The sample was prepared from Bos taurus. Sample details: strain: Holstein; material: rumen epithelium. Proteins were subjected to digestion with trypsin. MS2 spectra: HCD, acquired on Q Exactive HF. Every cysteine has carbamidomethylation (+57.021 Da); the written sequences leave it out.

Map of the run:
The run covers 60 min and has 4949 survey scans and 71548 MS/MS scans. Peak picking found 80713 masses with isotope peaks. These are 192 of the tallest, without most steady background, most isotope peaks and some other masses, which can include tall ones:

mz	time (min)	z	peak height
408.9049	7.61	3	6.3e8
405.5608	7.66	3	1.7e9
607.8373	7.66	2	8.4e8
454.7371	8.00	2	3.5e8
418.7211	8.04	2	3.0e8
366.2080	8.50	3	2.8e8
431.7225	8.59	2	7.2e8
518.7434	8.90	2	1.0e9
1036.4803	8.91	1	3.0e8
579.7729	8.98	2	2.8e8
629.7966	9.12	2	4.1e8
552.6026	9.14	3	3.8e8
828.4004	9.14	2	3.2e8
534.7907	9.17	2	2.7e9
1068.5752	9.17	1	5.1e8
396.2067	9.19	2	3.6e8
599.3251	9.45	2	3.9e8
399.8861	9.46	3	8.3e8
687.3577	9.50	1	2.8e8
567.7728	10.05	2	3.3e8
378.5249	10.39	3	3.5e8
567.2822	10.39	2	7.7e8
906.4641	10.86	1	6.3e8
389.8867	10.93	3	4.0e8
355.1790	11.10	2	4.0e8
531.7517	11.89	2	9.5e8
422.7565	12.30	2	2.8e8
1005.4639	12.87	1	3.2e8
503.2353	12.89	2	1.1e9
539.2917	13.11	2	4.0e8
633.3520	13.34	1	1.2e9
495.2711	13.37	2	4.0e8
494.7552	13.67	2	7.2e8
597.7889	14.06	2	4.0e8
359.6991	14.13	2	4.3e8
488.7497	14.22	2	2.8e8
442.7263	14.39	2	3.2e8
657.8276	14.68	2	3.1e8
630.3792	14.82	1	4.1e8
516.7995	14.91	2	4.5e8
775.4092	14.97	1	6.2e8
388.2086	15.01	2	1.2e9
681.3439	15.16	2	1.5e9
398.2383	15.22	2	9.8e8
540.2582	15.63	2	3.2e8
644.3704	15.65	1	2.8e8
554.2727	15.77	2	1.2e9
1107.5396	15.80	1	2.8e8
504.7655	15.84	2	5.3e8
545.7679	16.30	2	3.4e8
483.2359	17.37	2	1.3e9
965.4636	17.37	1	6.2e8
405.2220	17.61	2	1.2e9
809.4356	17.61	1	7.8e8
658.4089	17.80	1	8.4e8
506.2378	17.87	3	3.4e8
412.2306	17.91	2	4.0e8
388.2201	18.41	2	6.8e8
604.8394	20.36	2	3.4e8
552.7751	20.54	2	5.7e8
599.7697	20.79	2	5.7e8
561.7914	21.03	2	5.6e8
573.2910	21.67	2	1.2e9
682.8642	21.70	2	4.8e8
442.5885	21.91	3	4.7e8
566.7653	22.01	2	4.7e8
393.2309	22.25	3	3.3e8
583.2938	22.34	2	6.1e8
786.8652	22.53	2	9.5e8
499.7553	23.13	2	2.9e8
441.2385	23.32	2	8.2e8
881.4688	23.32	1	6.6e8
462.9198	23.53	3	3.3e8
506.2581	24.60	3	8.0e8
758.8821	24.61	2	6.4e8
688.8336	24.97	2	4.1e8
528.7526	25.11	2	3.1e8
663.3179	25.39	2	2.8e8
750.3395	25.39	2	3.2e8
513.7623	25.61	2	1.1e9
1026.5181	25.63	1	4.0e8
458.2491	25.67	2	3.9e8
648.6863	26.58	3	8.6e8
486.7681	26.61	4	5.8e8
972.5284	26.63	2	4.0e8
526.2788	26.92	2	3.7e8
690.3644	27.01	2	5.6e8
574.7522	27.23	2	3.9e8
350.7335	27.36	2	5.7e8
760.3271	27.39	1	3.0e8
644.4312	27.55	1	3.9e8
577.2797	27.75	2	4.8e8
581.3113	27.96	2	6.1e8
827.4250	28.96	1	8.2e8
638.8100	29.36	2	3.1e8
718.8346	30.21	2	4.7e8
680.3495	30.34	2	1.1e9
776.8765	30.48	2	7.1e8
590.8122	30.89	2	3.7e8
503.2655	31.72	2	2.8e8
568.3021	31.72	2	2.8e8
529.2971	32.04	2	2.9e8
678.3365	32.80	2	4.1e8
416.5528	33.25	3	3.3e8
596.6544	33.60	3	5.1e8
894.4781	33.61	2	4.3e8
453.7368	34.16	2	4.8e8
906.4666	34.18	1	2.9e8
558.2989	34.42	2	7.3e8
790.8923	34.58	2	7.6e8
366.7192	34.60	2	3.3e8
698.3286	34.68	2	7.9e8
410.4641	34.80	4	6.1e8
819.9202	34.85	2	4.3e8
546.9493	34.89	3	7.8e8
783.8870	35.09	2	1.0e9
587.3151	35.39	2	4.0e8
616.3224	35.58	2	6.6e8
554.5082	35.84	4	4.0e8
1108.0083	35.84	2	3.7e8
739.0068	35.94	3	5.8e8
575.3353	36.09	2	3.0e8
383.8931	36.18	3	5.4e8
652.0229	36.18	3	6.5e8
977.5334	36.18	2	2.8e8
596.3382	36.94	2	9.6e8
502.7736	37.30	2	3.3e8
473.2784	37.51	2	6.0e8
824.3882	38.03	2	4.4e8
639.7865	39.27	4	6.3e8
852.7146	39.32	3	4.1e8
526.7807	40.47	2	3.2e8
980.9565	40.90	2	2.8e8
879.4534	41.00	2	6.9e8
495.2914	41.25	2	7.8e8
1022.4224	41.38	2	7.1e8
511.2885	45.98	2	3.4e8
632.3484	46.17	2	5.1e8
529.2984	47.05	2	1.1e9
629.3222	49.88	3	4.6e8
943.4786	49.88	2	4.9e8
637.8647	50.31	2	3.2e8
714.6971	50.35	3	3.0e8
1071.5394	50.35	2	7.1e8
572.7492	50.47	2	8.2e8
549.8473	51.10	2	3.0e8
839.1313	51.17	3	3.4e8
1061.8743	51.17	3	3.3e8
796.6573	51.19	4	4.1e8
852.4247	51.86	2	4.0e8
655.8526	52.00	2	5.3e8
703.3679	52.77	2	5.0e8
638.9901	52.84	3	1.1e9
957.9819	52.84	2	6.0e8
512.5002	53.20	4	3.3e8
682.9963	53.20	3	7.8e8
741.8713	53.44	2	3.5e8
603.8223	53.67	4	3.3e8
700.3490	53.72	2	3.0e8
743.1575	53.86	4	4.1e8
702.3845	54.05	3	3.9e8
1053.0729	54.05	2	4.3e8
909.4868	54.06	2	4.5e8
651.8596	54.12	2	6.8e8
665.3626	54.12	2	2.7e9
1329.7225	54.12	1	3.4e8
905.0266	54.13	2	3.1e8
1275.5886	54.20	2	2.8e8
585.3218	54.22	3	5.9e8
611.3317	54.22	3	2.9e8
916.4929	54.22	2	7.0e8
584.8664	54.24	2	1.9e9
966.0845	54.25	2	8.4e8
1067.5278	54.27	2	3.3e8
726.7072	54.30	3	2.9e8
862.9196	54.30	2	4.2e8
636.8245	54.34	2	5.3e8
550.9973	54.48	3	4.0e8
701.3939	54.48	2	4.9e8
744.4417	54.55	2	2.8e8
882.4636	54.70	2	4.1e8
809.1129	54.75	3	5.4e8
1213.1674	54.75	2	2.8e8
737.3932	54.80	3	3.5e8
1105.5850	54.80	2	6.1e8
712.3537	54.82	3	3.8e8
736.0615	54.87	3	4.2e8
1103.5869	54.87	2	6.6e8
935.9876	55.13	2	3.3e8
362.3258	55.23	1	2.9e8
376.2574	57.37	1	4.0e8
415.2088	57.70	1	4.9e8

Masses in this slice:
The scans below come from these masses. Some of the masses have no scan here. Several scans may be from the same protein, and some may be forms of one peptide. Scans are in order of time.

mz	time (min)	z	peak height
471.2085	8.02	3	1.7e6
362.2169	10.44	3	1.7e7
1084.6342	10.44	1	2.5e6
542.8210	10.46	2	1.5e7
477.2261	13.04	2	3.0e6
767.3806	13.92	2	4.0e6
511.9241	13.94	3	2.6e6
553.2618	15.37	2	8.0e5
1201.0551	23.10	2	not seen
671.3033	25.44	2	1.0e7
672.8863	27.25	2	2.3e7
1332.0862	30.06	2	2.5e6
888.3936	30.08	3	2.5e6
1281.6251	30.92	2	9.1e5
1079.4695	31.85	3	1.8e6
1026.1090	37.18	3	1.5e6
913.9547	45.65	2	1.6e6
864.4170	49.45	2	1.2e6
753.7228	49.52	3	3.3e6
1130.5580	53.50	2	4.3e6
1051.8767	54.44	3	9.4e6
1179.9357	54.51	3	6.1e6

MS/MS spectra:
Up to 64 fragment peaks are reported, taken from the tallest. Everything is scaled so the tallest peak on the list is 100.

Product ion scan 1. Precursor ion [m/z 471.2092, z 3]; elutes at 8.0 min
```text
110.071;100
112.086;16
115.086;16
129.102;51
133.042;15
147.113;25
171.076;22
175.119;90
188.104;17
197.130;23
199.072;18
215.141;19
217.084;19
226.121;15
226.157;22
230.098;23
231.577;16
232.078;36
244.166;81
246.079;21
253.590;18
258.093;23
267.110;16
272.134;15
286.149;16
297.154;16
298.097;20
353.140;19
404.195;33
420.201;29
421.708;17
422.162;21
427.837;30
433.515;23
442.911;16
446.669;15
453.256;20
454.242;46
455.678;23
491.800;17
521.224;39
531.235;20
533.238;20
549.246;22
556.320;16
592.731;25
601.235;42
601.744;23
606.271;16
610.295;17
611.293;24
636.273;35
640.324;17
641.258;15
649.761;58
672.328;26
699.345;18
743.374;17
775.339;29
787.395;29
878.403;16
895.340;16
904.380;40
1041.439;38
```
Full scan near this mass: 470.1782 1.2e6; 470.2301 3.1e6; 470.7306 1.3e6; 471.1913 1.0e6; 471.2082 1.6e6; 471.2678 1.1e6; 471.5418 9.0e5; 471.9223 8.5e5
Assigned peaks:
| m/z | ion |
|---|---|
| 147.11 | y1 |
| 244.17 | y2 |
| 404.20 | y3 |
| 533.24 | y4 |
| 775.34 | y6 |
| 904.38 | y7 |
| 1041.44 | y8 |
| 521.22 | y8 2+ |
| 601.24 | y9 2+ |
| 649.76 | y10 2+ |
| 433.52 | y10 3+ |
| 129.10 | y1-H2O |
| 226.16 | y2-H2O |
| 592.73 | y9-NH3 2+ |
| 641.26 | y10-NH3 2+ |
| 110.07 | Imm-H |
| 133.04 | Imm-C(cam) |
Peptide matches:
  LPCHENQECPK (high)

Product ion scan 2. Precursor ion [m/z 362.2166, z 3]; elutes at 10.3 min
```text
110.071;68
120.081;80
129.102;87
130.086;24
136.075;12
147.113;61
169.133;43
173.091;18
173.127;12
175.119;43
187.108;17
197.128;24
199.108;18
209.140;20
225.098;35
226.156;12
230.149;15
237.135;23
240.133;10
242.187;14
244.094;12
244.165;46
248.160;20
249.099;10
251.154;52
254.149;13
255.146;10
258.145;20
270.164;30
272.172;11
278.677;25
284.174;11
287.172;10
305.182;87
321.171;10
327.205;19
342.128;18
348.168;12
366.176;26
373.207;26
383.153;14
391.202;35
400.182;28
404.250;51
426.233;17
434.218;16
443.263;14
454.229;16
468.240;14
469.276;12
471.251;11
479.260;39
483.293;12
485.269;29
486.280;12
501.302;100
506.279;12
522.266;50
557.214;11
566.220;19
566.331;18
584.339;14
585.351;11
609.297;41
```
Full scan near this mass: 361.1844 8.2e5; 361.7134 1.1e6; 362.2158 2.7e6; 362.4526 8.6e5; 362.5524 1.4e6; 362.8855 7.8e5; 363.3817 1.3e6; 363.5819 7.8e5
Assigned peaks:
| m/z | ion |
|---|---|
| 147.11 | y1 |
| 248.16 | y2 |
| 305.18 | y3 |
| 404.25 | y4 |
| 501.30 | y5 |
| 251.15 | y5 2+ |
| 486.28 | y9 2+ |
| 242.19 | b2 |
| 485.27 | b4 |
| 584.34 | b5 |
| 129.10 | y1-H2O |
| 130.09 | y1-NH3 |
| 230.15 | y2-H2O |
| 287.17 | y3-H2O |
| 483.29 | y5-H2O |
| 468.24 | b4-NH3 |
| 566.33 | b5-H2O |
| 240.13 | int(VGT-H2O) |
| 254.15 | int(PVG) |
| 258.15 | int(VGT) |
Peptide matches:
  IKENVPVGTK (high)

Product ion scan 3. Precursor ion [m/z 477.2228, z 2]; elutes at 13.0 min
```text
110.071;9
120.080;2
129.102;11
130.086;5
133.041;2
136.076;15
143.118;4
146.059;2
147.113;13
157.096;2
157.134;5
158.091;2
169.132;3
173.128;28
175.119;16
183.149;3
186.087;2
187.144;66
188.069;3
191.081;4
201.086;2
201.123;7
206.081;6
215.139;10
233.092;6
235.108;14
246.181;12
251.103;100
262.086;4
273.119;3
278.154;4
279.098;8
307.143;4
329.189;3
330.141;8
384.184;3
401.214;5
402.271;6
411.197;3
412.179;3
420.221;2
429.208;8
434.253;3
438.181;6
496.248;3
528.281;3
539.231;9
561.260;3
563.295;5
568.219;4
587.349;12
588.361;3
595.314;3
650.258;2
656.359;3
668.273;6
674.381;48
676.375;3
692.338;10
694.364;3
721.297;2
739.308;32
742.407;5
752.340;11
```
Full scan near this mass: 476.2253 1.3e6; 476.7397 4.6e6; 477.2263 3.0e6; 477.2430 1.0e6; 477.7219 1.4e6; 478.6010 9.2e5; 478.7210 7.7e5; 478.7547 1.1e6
Assigned peaks:
| m/z | ion |
|---|---|
| 147.11 | y1 |
| 278.15 | y2 |
| 438.18 | y3 |
| 539.23 | y4 |
| 668.27 | y5 |
| 739.31 | y6 |
| 215.14 | b2 |
| 129.10 | y1-H2O |
| 130.09 | y1-NH3 |
| 650.26 | y5-H2O |
| 721.30 | y6-H2O |
| 187.14 | a2 |
| 133.04 | Imm-C(cam) |
Peptide matches:
  TLAETCMK (high)

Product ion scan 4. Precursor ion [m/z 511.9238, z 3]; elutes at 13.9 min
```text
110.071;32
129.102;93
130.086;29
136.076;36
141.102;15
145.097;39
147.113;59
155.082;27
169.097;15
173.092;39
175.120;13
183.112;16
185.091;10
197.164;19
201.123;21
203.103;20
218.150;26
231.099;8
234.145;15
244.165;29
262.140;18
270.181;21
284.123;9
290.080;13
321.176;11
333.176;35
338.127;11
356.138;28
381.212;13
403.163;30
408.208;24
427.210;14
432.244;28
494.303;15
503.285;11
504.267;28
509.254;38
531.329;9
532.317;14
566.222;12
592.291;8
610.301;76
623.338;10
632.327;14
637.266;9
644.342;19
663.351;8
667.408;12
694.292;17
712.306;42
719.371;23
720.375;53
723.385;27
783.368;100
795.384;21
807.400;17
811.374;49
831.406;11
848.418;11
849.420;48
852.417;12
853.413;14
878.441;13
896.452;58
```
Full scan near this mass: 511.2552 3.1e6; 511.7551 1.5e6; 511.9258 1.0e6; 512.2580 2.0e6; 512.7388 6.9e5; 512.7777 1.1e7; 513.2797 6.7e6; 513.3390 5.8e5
Assigned peaks:
| m/z | ion |
|---|---|
| 147.11 | y1 |
| 234.15 | y2 |
| 321.18 | y3 |
| 408.21 | y4 |
| 509.25 | y5 |
| 610.30 | y6 |
| 723.39 | y7 |
| 356.14 | b3 |
| 712.31 | b7 |
| 811.37 | b8 |
| 129.10 | y1-H2O |
| 130.09 | y1-NH3 |
| 592.29 | y6-H2O |
| 338.13 | b3-H2O |
| 694.29 | b7-H2O |
| 270.18 | int(GVI) |
| 110.07 | Imm-H |
Peptide matches:
  SMHPTTGVITTSSSK (high)

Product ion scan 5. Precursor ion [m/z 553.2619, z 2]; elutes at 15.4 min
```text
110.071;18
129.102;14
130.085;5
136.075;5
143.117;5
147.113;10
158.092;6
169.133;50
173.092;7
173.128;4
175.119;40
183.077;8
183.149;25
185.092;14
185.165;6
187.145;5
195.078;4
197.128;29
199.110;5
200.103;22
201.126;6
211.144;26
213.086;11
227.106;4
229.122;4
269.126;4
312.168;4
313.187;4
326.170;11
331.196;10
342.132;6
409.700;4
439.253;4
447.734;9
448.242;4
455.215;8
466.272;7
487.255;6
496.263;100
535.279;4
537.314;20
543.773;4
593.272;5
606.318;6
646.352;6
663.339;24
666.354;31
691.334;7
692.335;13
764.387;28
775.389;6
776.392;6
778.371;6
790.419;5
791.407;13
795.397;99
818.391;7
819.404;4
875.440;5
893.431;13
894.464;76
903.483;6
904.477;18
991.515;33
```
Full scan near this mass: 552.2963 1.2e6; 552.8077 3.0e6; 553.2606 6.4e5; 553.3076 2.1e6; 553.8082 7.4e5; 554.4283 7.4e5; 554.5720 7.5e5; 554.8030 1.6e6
Assigned peaks:
| m/z | ion |
|---|---|
| 175.12 | y1 |
| 606.32 | y6 |
| 663.34 | y7 |
| 764.39 | y8 |
| 893.43 | y9 |
| 213.09 | b2 |
| 342.13 | b3 |
| 158.09 | y1-NH3 |
| 195.08 | b2-H2O |
| 185.09 | a2 |
Peptide matches:
  DPETGSSSGIR (high)

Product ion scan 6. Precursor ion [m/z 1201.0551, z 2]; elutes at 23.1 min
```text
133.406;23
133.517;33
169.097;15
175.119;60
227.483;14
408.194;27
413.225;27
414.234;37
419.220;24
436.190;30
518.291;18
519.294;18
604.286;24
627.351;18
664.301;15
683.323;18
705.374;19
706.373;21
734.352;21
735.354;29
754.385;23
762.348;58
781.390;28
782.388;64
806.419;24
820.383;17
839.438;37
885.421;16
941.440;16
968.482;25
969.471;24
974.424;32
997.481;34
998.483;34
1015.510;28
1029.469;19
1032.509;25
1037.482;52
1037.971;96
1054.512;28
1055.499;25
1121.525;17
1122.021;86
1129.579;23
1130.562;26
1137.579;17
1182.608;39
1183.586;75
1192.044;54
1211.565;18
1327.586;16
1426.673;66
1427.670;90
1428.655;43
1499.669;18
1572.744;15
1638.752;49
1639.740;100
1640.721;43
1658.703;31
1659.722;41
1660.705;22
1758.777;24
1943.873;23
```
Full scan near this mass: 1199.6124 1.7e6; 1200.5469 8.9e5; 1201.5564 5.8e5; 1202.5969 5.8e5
Assigned peaks:
| m/z | ion |
|---|---|
| 175.12 | y1 |
| 413.23 | y3 |
| 627.35 | y5 |
| 839.44 | y7 |
| 968.48 | y8 |
| 1327.59 | y11 |
| 664.30 | y11 2+ |
| 1499.67 | y13 |
| 1758.78 | y15 |
| 1943.87 | y17 |
| 1659.72 | b16 |
| 885.42 | b9-NH3 |
| 1192.04 | p-H2O 2+ |
Peptide matches:
  VGTTVGQVCATDQ[Deamidated]DEPDTLHTR (low)

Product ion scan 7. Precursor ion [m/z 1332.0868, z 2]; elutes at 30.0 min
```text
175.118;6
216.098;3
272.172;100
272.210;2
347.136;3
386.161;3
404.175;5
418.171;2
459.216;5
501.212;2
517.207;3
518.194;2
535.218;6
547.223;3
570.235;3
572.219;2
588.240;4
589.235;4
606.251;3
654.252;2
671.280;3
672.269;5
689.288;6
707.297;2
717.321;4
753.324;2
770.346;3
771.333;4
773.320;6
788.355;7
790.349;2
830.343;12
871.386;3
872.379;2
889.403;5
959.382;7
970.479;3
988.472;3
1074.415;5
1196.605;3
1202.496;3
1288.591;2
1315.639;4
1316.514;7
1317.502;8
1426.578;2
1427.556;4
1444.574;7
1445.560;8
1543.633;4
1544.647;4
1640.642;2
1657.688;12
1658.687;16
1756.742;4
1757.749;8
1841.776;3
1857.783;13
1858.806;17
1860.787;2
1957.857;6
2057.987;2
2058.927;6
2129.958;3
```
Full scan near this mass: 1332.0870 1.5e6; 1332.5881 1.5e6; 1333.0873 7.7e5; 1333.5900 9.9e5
Assigned peaks:
| m/z | ion |
|---|---|
| 175.12 | y1 |
| 272.17 | y2 |
| 547.22 | y4 |
| 773.32 | y6 |
| 830.34 | y7 |
| 959.38 | y8 |
| 1074.42 | y9 |
| 1316.51 | y11 |
| 1444.57 | y12 |
| 1543.63 | y13 |
| 1657.69 | y14 |
| 1756.74 | y15 |
| 1857.78 | y16 |
| 1288.59 | y23 2+ |
| 404.18 | b4 |
| 535.22 | b5 |
| 606.25 | b6 |
| 707.30 | b7 |
| 1426.58 | y12-H2O |
| 1427.56 | y12-NH3 |
| 1640.64 | y14-NH3 |
| 386.16 | b4-H2O |
| 517.21 | b5-H2O |
| 518.19 | b5-NH3 |
| 588.24 | b6-H2O |
| 589.24 | b6-NH3 |
| 689.29 | b7-H2O |
| 788.36 | b8-H2O |
| 889.40 | b9-H2O |
| 988.47 | b10-H2O |
| 216.10 | int(TN) |
| 347.14 | int(TNM) |
| 418.17 | int(TNMA) |
| 1544.65 | y13 13C |
| 1658.69 | y14 13C |
| 1757.75 | y15 13C |
Peptide matches:
  STTNMATVTVNVQNQDEGPECDPR (high)

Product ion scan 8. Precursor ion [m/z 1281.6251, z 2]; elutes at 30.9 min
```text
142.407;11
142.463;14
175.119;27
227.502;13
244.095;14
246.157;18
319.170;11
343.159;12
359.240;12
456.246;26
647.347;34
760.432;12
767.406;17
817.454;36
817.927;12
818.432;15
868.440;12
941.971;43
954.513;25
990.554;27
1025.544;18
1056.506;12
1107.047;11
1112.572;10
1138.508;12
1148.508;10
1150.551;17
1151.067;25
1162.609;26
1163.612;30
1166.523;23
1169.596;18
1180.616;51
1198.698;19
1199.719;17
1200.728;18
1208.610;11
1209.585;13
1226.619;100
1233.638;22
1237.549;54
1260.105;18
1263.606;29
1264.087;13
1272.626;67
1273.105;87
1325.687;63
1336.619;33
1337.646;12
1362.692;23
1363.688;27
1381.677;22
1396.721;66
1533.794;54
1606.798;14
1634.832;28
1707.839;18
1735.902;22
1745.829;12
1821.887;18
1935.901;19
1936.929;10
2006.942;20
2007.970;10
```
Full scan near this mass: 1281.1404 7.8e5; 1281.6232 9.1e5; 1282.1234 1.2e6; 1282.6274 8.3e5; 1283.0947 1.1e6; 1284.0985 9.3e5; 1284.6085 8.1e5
Assigned peaks:
| m/z | ion |
|---|---|
| 175.12 | y1 |
| 319.17 | y3 |
| 647.35 | y7 |
| 760.43 | y8 |
| 817.45 | y9 |
| 954.51 | y10 |
| 1025.54 | y11 |
| 1112.57 | y12 |
| 1169.60 | y13 |
| 1226.62 | y14 |
| 1325.69 | y15 |
| 1396.72 | y16 |
| 1533.79 | y17 |
| 767.41 | y17 2+ |
| 1634.83 | y18 |
| 817.93 | y18 2+ |
| 1735.90 | y19 |
| 868.44 | y19 2+ |
| 941.97 | y20 2+ |
| 1056.51 | y22 2+ |
| 1107.05 | y23 2+ |
| 1150.55 | y24 2+ |
| 1166.52 | b10 |
| 1237.55 | b11 |
| 1336.62 | b12 |
| 1151.07 | b24 2+ |
| 1208.61 | y14-H2O |
| 1209.59 | y14-NH3 |
| 1148.51 | b10-H2O |
| 1272.63 | p-H2O 2+ |
| 1273.11 | p-NH3 2+ |
| 818.43 | y18 2+ 13C |
Peptide matches:
  VYSTNDFTTHAVGGSAHGIGGTLGSR (high)

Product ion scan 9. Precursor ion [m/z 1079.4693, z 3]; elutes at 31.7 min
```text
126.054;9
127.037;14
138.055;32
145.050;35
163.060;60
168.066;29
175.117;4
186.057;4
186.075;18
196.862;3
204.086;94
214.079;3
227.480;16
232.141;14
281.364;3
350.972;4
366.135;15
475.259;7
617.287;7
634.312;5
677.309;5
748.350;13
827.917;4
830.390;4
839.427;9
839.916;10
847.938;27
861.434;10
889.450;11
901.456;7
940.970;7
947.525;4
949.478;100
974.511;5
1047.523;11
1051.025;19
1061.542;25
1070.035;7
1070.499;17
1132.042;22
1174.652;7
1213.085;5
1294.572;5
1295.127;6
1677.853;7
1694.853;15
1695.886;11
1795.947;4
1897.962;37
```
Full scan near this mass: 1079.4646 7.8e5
Assigned peaks:
| m/z | ion |
|---|---|
| 175.12 | y1 |
| 232.14 | y2 |
| 475.26 | y4 |
| 677.31 | y6 |
| 748.35 | y7 |
| 861.43 | y8 |
| 974.51 | y9 |
| 1061.54 | y10 |
| 1174.65 | y11 |
| 634.31 | b6 |
| 947.53 | b9 |
| 617.29 | b6-NH3 |
| 138.06 | HexNAc fragment |
| 168.07 | HexNAc-2H2O |
| 186.08 | HexNAc-H2O |
| 204.09 | HexNAc |
| 366.14 | HexHexNAc |
| 847.94 | Y0 2+ |
| 949.48 | Y1 2+ |
| 1051.03 | Y2 2+ |
| 1132.04 | Y3 2+ |
| 1213.09 | Y4 2+ |
| 1694.85 | Y0 |
| 1897.96 | Y1 |
Peptide matches:
  SGVYN[Glycan:HexNAc2Hex7]ISIIASDKDGR isolated at M+1 (fairly high)

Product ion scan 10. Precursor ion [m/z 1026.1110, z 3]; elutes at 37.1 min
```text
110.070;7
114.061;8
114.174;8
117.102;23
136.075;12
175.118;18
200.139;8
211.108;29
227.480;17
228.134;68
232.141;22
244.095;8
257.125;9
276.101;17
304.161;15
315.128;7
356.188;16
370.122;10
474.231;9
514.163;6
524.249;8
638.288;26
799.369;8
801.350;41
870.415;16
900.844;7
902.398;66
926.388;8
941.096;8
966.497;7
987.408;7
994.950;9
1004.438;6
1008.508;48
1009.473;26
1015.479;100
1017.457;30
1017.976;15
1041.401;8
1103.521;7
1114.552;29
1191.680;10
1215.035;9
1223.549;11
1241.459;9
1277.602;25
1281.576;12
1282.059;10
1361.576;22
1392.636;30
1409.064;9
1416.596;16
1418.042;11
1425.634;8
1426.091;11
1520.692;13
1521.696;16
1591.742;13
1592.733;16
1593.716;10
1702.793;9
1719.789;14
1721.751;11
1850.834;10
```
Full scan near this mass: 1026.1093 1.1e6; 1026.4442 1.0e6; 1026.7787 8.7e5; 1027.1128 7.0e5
Assigned peaks:
| m/z | ion |
|---|---|
| 175.12 | y1 |
| 232.14 | y2 |
| 524.25 | y4 |
| 638.29 | y5 |
| 801.35 | y6 |
| 902.40 | y7 |
| 1015.48 | y8 |
| 1114.55 | y9 |
| 1277.60 | y10 |
| 1392.64 | y11 |
| 1520.69 | y12 |
| 1591.74 | y13 |
| 1719.79 | y14 |
| 1850.83 | y15 |
| 1223.55 | y20 2+ |
| 228.13 | b2 |
| 356.19 | b3 |
| 1702.79 | y14-NH3 |
| 1215.04 | y20-NH3 2+ |
| 1416.60 | y23-NH3 2+ |
| 211.11 | b2-NH3 |
| 200.14 | a2 |
| 257.13 | int(QQ) |
| 315.13 | int(AQD) |
| 110.07 | Imm-H |
| 136.08 | Imm-Y |
| 1521.70 | y12 13C |
| 1592.73 | y13 13C |
Peptide matches:
  VQQCDQDNTHMQAQDYVLTYNYEGR (high)

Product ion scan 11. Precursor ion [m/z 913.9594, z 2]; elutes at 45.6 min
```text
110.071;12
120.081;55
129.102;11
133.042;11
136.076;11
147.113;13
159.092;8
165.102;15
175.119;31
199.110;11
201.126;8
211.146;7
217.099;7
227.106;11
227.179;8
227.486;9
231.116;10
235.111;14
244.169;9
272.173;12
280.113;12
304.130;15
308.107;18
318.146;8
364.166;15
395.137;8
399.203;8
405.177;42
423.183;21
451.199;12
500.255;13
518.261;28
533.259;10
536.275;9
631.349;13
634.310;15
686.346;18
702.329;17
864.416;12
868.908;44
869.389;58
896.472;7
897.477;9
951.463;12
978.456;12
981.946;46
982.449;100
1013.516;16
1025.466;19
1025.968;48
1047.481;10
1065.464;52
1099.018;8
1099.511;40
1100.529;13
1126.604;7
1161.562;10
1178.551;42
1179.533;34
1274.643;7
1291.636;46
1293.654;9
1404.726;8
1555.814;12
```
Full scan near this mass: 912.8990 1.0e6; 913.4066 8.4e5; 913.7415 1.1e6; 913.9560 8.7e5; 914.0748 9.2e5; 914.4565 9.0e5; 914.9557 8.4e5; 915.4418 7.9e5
Assigned peaks:
| m/z | ion |
|---|---|
| 147.11 | y1 |
| 533.26 | y4 |
| 634.31 | y5 |
| 978.46 | y8 |
| 1065.46 | y9 |
| 1178.55 | y10 |
| 1291.64 | y11 |
| 1404.73 | y12 |
| 423.18 | b4 |
| 536.28 | b5 |
| 129.10 | y1-H2O |
| 304.13 | b3-H2O |
| 405.18 | b4-H2O |
| 518.26 | b5-H2O |
| 631.35 | b6-H2O |
| 120.08 | Imm-F |
Peptide matches:
  SSFTILLSNTETQEEK (high)

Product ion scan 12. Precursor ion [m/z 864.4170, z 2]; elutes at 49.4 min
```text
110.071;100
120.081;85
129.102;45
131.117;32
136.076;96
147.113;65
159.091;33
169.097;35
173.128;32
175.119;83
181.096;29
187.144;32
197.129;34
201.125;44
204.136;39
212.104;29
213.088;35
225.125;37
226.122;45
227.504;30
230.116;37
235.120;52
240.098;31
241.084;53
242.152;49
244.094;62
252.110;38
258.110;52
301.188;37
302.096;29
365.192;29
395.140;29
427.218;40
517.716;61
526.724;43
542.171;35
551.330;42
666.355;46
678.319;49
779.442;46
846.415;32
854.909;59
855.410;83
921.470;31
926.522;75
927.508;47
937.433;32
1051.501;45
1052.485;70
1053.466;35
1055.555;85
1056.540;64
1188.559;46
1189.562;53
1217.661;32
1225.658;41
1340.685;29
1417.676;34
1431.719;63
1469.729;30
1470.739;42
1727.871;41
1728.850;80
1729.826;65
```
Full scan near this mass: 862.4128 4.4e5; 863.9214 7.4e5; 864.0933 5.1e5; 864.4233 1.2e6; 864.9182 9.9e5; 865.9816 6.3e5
Assigned peaks:
| m/z | ion |
|---|---|
| 147.11 | y1 |
| 301.19 | y3 |
| 551.33 | y5 |
| 666.36 | y6 |
| 779.44 | y7 |
| 1055.56 | y9 |
| 1225.66 | y11 |
| 1340.69 | y12 |
| 1469.73 | y13 |
| 258.11 | b2 |
| 129.10 | y1-H2O |
| 240.10 | b2-H2O |
| 241.08 | b2-NH3 |
| 542.17 | b5-NH3 |
| 230.12 | a2 |
| 854.91 | p-H2O 2+ |
| 855.41 | p-NH3 2+ |
| 110.07 | Imm-H |
| 120.08 | Imm-F |
| 1470.74 | y13 13C |
Peptide matches:
  QEEDGLEFLDHLGPK isolated at M+1 (high)

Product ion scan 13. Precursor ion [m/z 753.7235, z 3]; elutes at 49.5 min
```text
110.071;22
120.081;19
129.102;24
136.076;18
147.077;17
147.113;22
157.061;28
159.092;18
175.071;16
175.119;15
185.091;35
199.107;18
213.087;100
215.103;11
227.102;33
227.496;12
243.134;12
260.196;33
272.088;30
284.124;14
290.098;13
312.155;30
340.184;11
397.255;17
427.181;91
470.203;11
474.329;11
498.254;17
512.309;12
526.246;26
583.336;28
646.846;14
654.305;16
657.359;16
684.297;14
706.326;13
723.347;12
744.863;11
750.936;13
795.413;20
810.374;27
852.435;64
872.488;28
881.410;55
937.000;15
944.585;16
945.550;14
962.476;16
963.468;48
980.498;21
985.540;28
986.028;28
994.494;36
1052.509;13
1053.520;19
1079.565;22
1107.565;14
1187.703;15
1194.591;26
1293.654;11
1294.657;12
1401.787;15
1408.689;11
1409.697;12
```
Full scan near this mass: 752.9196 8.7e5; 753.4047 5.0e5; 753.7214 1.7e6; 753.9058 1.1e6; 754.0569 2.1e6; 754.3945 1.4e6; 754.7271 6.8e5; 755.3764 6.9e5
Assigned peaks:
| m/z | ion |
|---|---|
| 147.11 | y1 |
| 260.20 | y2 |
| 474.33 | y4 |
| 944.59 | y9 |
| 1187.70 | y11 |
| 1401.79 | y13 |
| 750.94 | y14 2+ |
| 872.49 | y16 2+ |
| 937.00 | y17 2+ |
| 985.54 | y18 2+ |
| 657.36 | y18 3+ |
| 175.07 | b2 |
| 290.10 | b3 |
| 129.10 | y1-H2O |
| 157.06 | b2-H2O |
| 272.09 | b3-H2O |
| 147.08 | a2 |
| 284.12 | int(PEG) |
| 470.20 | int(PEGW) |
| 684.30 | int(PEGWVD) |
| 159.09 | Imm-W |
Peptide matches:
  SSDPEGWVDVDKNSGVITILK (high)
Likely interfering peptide: VGLELIASENFASR, 2+, precursor 753.41. Ions: y1 175.12, b5 512.31, y6 723.35, y7 810.37, y8 881.41, y9 994.49

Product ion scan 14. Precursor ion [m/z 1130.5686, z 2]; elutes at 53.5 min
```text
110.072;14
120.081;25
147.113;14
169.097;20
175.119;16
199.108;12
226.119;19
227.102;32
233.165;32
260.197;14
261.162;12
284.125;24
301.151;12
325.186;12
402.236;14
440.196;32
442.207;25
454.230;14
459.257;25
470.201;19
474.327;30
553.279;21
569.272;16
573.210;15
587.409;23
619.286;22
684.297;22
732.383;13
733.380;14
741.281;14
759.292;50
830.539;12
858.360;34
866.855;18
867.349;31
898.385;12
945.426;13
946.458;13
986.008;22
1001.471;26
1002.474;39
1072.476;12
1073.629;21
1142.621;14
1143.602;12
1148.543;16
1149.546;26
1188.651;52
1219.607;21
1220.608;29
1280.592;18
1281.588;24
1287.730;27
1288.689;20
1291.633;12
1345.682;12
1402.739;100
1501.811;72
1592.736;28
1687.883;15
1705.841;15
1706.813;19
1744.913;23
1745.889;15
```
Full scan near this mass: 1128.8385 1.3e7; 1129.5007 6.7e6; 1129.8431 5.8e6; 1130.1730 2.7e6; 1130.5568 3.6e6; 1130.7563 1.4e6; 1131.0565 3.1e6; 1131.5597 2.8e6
Against scan 13, the neutral mass is about 0.97 Da heavier. Recurring here: scan 13's y1, y2 and y4. Moved by the same mass, divided by the ion's charge: scan 13's y18 2+ to 986.01.
Assigned peaks:
| m/z | ion |
|---|---|
| 147.11 | y1 |
| 260.20 | y2 |
| 474.33 | y4 |
| 587.41 | y5 |
| 830.54 | y8 |
| 1287.73 | y12 |
| 1744.91 | y16 |
| 986.01 | y18 2+ |
| 573.21 | b6 |
| 759.29 | b7 |
| 858.36 | b8 |
| 1072.48 | b10 |
| 741.28 | b7-H2O |
Peptide matches:
  SSDPEGWVDVDKN[Deamidated]SGVITILK (fairly high)

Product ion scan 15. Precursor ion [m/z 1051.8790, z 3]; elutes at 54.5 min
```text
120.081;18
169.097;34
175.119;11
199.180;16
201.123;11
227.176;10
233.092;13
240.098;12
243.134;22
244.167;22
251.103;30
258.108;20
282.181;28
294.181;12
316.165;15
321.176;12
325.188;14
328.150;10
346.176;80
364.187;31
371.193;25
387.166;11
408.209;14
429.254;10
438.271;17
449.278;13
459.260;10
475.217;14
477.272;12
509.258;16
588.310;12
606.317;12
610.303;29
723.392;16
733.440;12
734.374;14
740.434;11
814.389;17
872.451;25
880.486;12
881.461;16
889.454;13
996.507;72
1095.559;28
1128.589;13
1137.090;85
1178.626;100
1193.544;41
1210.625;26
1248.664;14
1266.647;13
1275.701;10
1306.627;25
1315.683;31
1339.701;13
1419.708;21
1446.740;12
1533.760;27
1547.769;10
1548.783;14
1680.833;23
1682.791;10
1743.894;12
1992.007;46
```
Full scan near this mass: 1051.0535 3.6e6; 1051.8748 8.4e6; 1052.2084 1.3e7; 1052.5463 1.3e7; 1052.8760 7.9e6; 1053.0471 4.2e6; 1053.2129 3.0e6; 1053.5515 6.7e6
Compared with scan 4, the neutral mass is about 1619.87 Da heavier. Shared peaks include that scan's y3, y4, y5, y6 and y7.
Assigned peaks:
| m/z | ion |
|---|---|
| 321.18 | y3 |
| 408.21 | y4 |
| 509.26 | y5 |
| 610.30 | y6 |
| 723.39 | y7 |
| 1178.63 | y12 |
| 1315.68 | y13 |
| 1446.74 | y14 |
| 1533.76 | y15 |
| 1680.83 | y16 |
| 1992.01 | y19 |
| 996.51 | y19 2+ |
| 1137.09 | y22 2+ |
| 1210.63 | y23 2+ |
| 251.10 | b2 |
| 364.19 | b3 |
| 477.27 | b4 |
| 606.32 | b5 |
| 734.37 | b6 |
| 1128.59 | y22-NH3 2+ |
| 233.09 | b2-H2O |
| 346.18 | b3-H2O |
| 459.26 | b4-H2O |
| 588.31 | b5-H2O |
| 449.28 | a4 |
| 169.10 | int(PA) |
| 199.18 | int(II-CO) |
| 201.12 | int(SI) |
| 227.18 | int(II) |
| 240.10 | int(EQ-H2O) |
| 243.13 | int(IE) |
| 258.11 | int(EQ) |
| 282.18 | int(PAL) |
| 316.17 | int(FPA) |
| 371.19 | int(IEQ) |
| 120.08 | Imm-F |
Peptide matches:
  YSIIEQFPALPTLFSMHPTTGVITTSSSK (high)

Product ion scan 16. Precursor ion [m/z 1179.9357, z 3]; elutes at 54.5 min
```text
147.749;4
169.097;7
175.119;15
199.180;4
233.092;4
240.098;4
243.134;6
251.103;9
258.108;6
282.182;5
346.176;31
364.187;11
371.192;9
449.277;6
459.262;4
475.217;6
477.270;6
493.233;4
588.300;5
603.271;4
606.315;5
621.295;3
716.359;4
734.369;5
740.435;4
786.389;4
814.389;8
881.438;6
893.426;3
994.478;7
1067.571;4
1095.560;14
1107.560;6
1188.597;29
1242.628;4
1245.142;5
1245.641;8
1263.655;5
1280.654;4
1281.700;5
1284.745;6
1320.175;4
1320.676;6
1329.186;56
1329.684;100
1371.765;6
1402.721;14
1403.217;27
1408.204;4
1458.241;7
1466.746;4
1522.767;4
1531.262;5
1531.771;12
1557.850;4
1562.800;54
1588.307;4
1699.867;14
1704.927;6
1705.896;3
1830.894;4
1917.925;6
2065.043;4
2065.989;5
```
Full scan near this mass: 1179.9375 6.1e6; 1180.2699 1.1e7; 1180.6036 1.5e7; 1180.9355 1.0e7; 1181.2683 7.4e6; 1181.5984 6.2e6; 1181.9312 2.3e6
Against scan 15, this peptide measures about 384.17 Da heavier. Recurring here: that scan's b2, b3, b4, b5 and b6. Moved by the same mass: that scan's y12 to 1562.80 (y15 here), y13 to 1699.87 (y16 here), y14 to 1830.89 (y17 here), y15 to 1917.93 (y18 here), y16 to 2065.04 (y19 here).
Assigned peaks:
| m/z | ion |
|---|---|
| 175.12 | y1 |
| 1562.80 | y15 |
| 1699.87 | y16 |
| 1830.89 | y17 |
| 1917.93 | y18 |
| 2065.04 | y19 |
| 1188.60 | y22 2+ |
| 1245.14 | y23 2+ |
| 1280.65 | y24 2+ |
| 1329.19 | y25 2+ |
| 1402.72 | y26 2+ |
| 1466.75 | y27 2+ |
| 1531.26 | y28 2+ |
| 251.10 | b2 |
| 364.19 | b3 |
| 477.27 | b4 |
| 606.32 | b5 |
| 734.37 | b6 |
| 881.44 | b7 |
| 1320.18 | y25-H2O 2+ |
| 1320.68 | y25-NH3 2+ |
| 1458.24 | y27-NH3 2+ |
| 1522.77 | y28-NH3 2+ |
| 233.09 | b2-H2O |
| 346.18 | b3-H2O |
| 459.26 | b4-H2O |
| 588.30 | b5-H2O |
| 716.36 | b6-H2O |
| 1242.63 | b11-NH3 |
| 1263.66 | b23-H2O 2+ |
| 1408.20 | b26-H2O 2+ |
| 169.10 | int(PA) |
| 240.10 | int(EQ-H2O) |
| 243.13 | int(IE) |
| 258.11 | int(EQ) |
| 282.18 | int(PAL) |
| 371.19 | int(IEQ) |
| 1245.64 | y23 2+ 13C |
| 1329.68 | y25 2+ 13C |
| 1403.22 | y26 2+ 13C |
| 1531.77 | y28 2+ 13C |
Peptide matches:
  YSIIEQFPALPTLFSMHPTTGVITTSSSKLDR (fairly high)

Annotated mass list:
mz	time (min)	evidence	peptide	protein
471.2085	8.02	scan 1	LPCHENQECPK	FBLN1
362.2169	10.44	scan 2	IKENVPVGTK	DSC2
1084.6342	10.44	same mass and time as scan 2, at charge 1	IKENVPVGTK	DSC2
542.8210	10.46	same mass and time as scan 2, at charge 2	IKENVPVGTK	DSC2
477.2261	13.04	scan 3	TLAETCMK	DSC2
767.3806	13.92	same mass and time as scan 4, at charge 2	SMHPTTGVITTSSSK	DSC2
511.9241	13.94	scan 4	SMHPTTGVITTSSSK	DSC2
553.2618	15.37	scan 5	DPETGSSSGIR	DSC2
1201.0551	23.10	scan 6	VGTTVGQVCATDQ[Deamidated]DEPDTLHTR (only a guess)	DSC2, if the peptide is right
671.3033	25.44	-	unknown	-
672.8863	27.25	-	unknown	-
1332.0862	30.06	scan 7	STTNMATVTVNVQNQDEGPECDPR	DSC2
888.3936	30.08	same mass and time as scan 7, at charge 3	STTNMATVTVNVQNQDEGPECDPR	DSC2
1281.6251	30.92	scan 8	VYSTNDFTTHAVGGSAHGIGGTLGSR	DSC2
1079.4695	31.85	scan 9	SGVYN[Glycan:HexNAc2Hex7]ISIIASDKDGR isolated at M+1	DSC2
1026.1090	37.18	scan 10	VQQCDQDNTHMQAQDYVLTYNYEGR	DSC2
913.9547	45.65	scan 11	SSFTILLSNTETQEEK	DSC2
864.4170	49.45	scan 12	QEEDGLEFLDHLGPK isolated at M+1	DSC2
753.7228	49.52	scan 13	SSDPEGWVDVDKNSGVITILK	DSC2
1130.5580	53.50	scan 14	SSDPEGWVDVDKN[Deamidated]SGVITILK	DSC2
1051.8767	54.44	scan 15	YSIIEQFPALPTLFSMHPTTGVITTSSSK	DSC2
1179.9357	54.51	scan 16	YSIIEQFPALPTLFSMHPTTGVITTSSSKLDR	DSC2

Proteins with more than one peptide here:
- Scans 2, 3, 4, 5, 7, 8, 9, 10, 11, 12, 13, 14, 15 and 16: 13 peptides of Desmocollin-2 (DSC2, P33545). These scans cover residues 46-61, 236-267, 403-426, 432-441, 449-459, 463-483, 491-506, 701-726, 800-824, 838-852 and 855-862 of its 863 residues. Scan 6 may belong here too.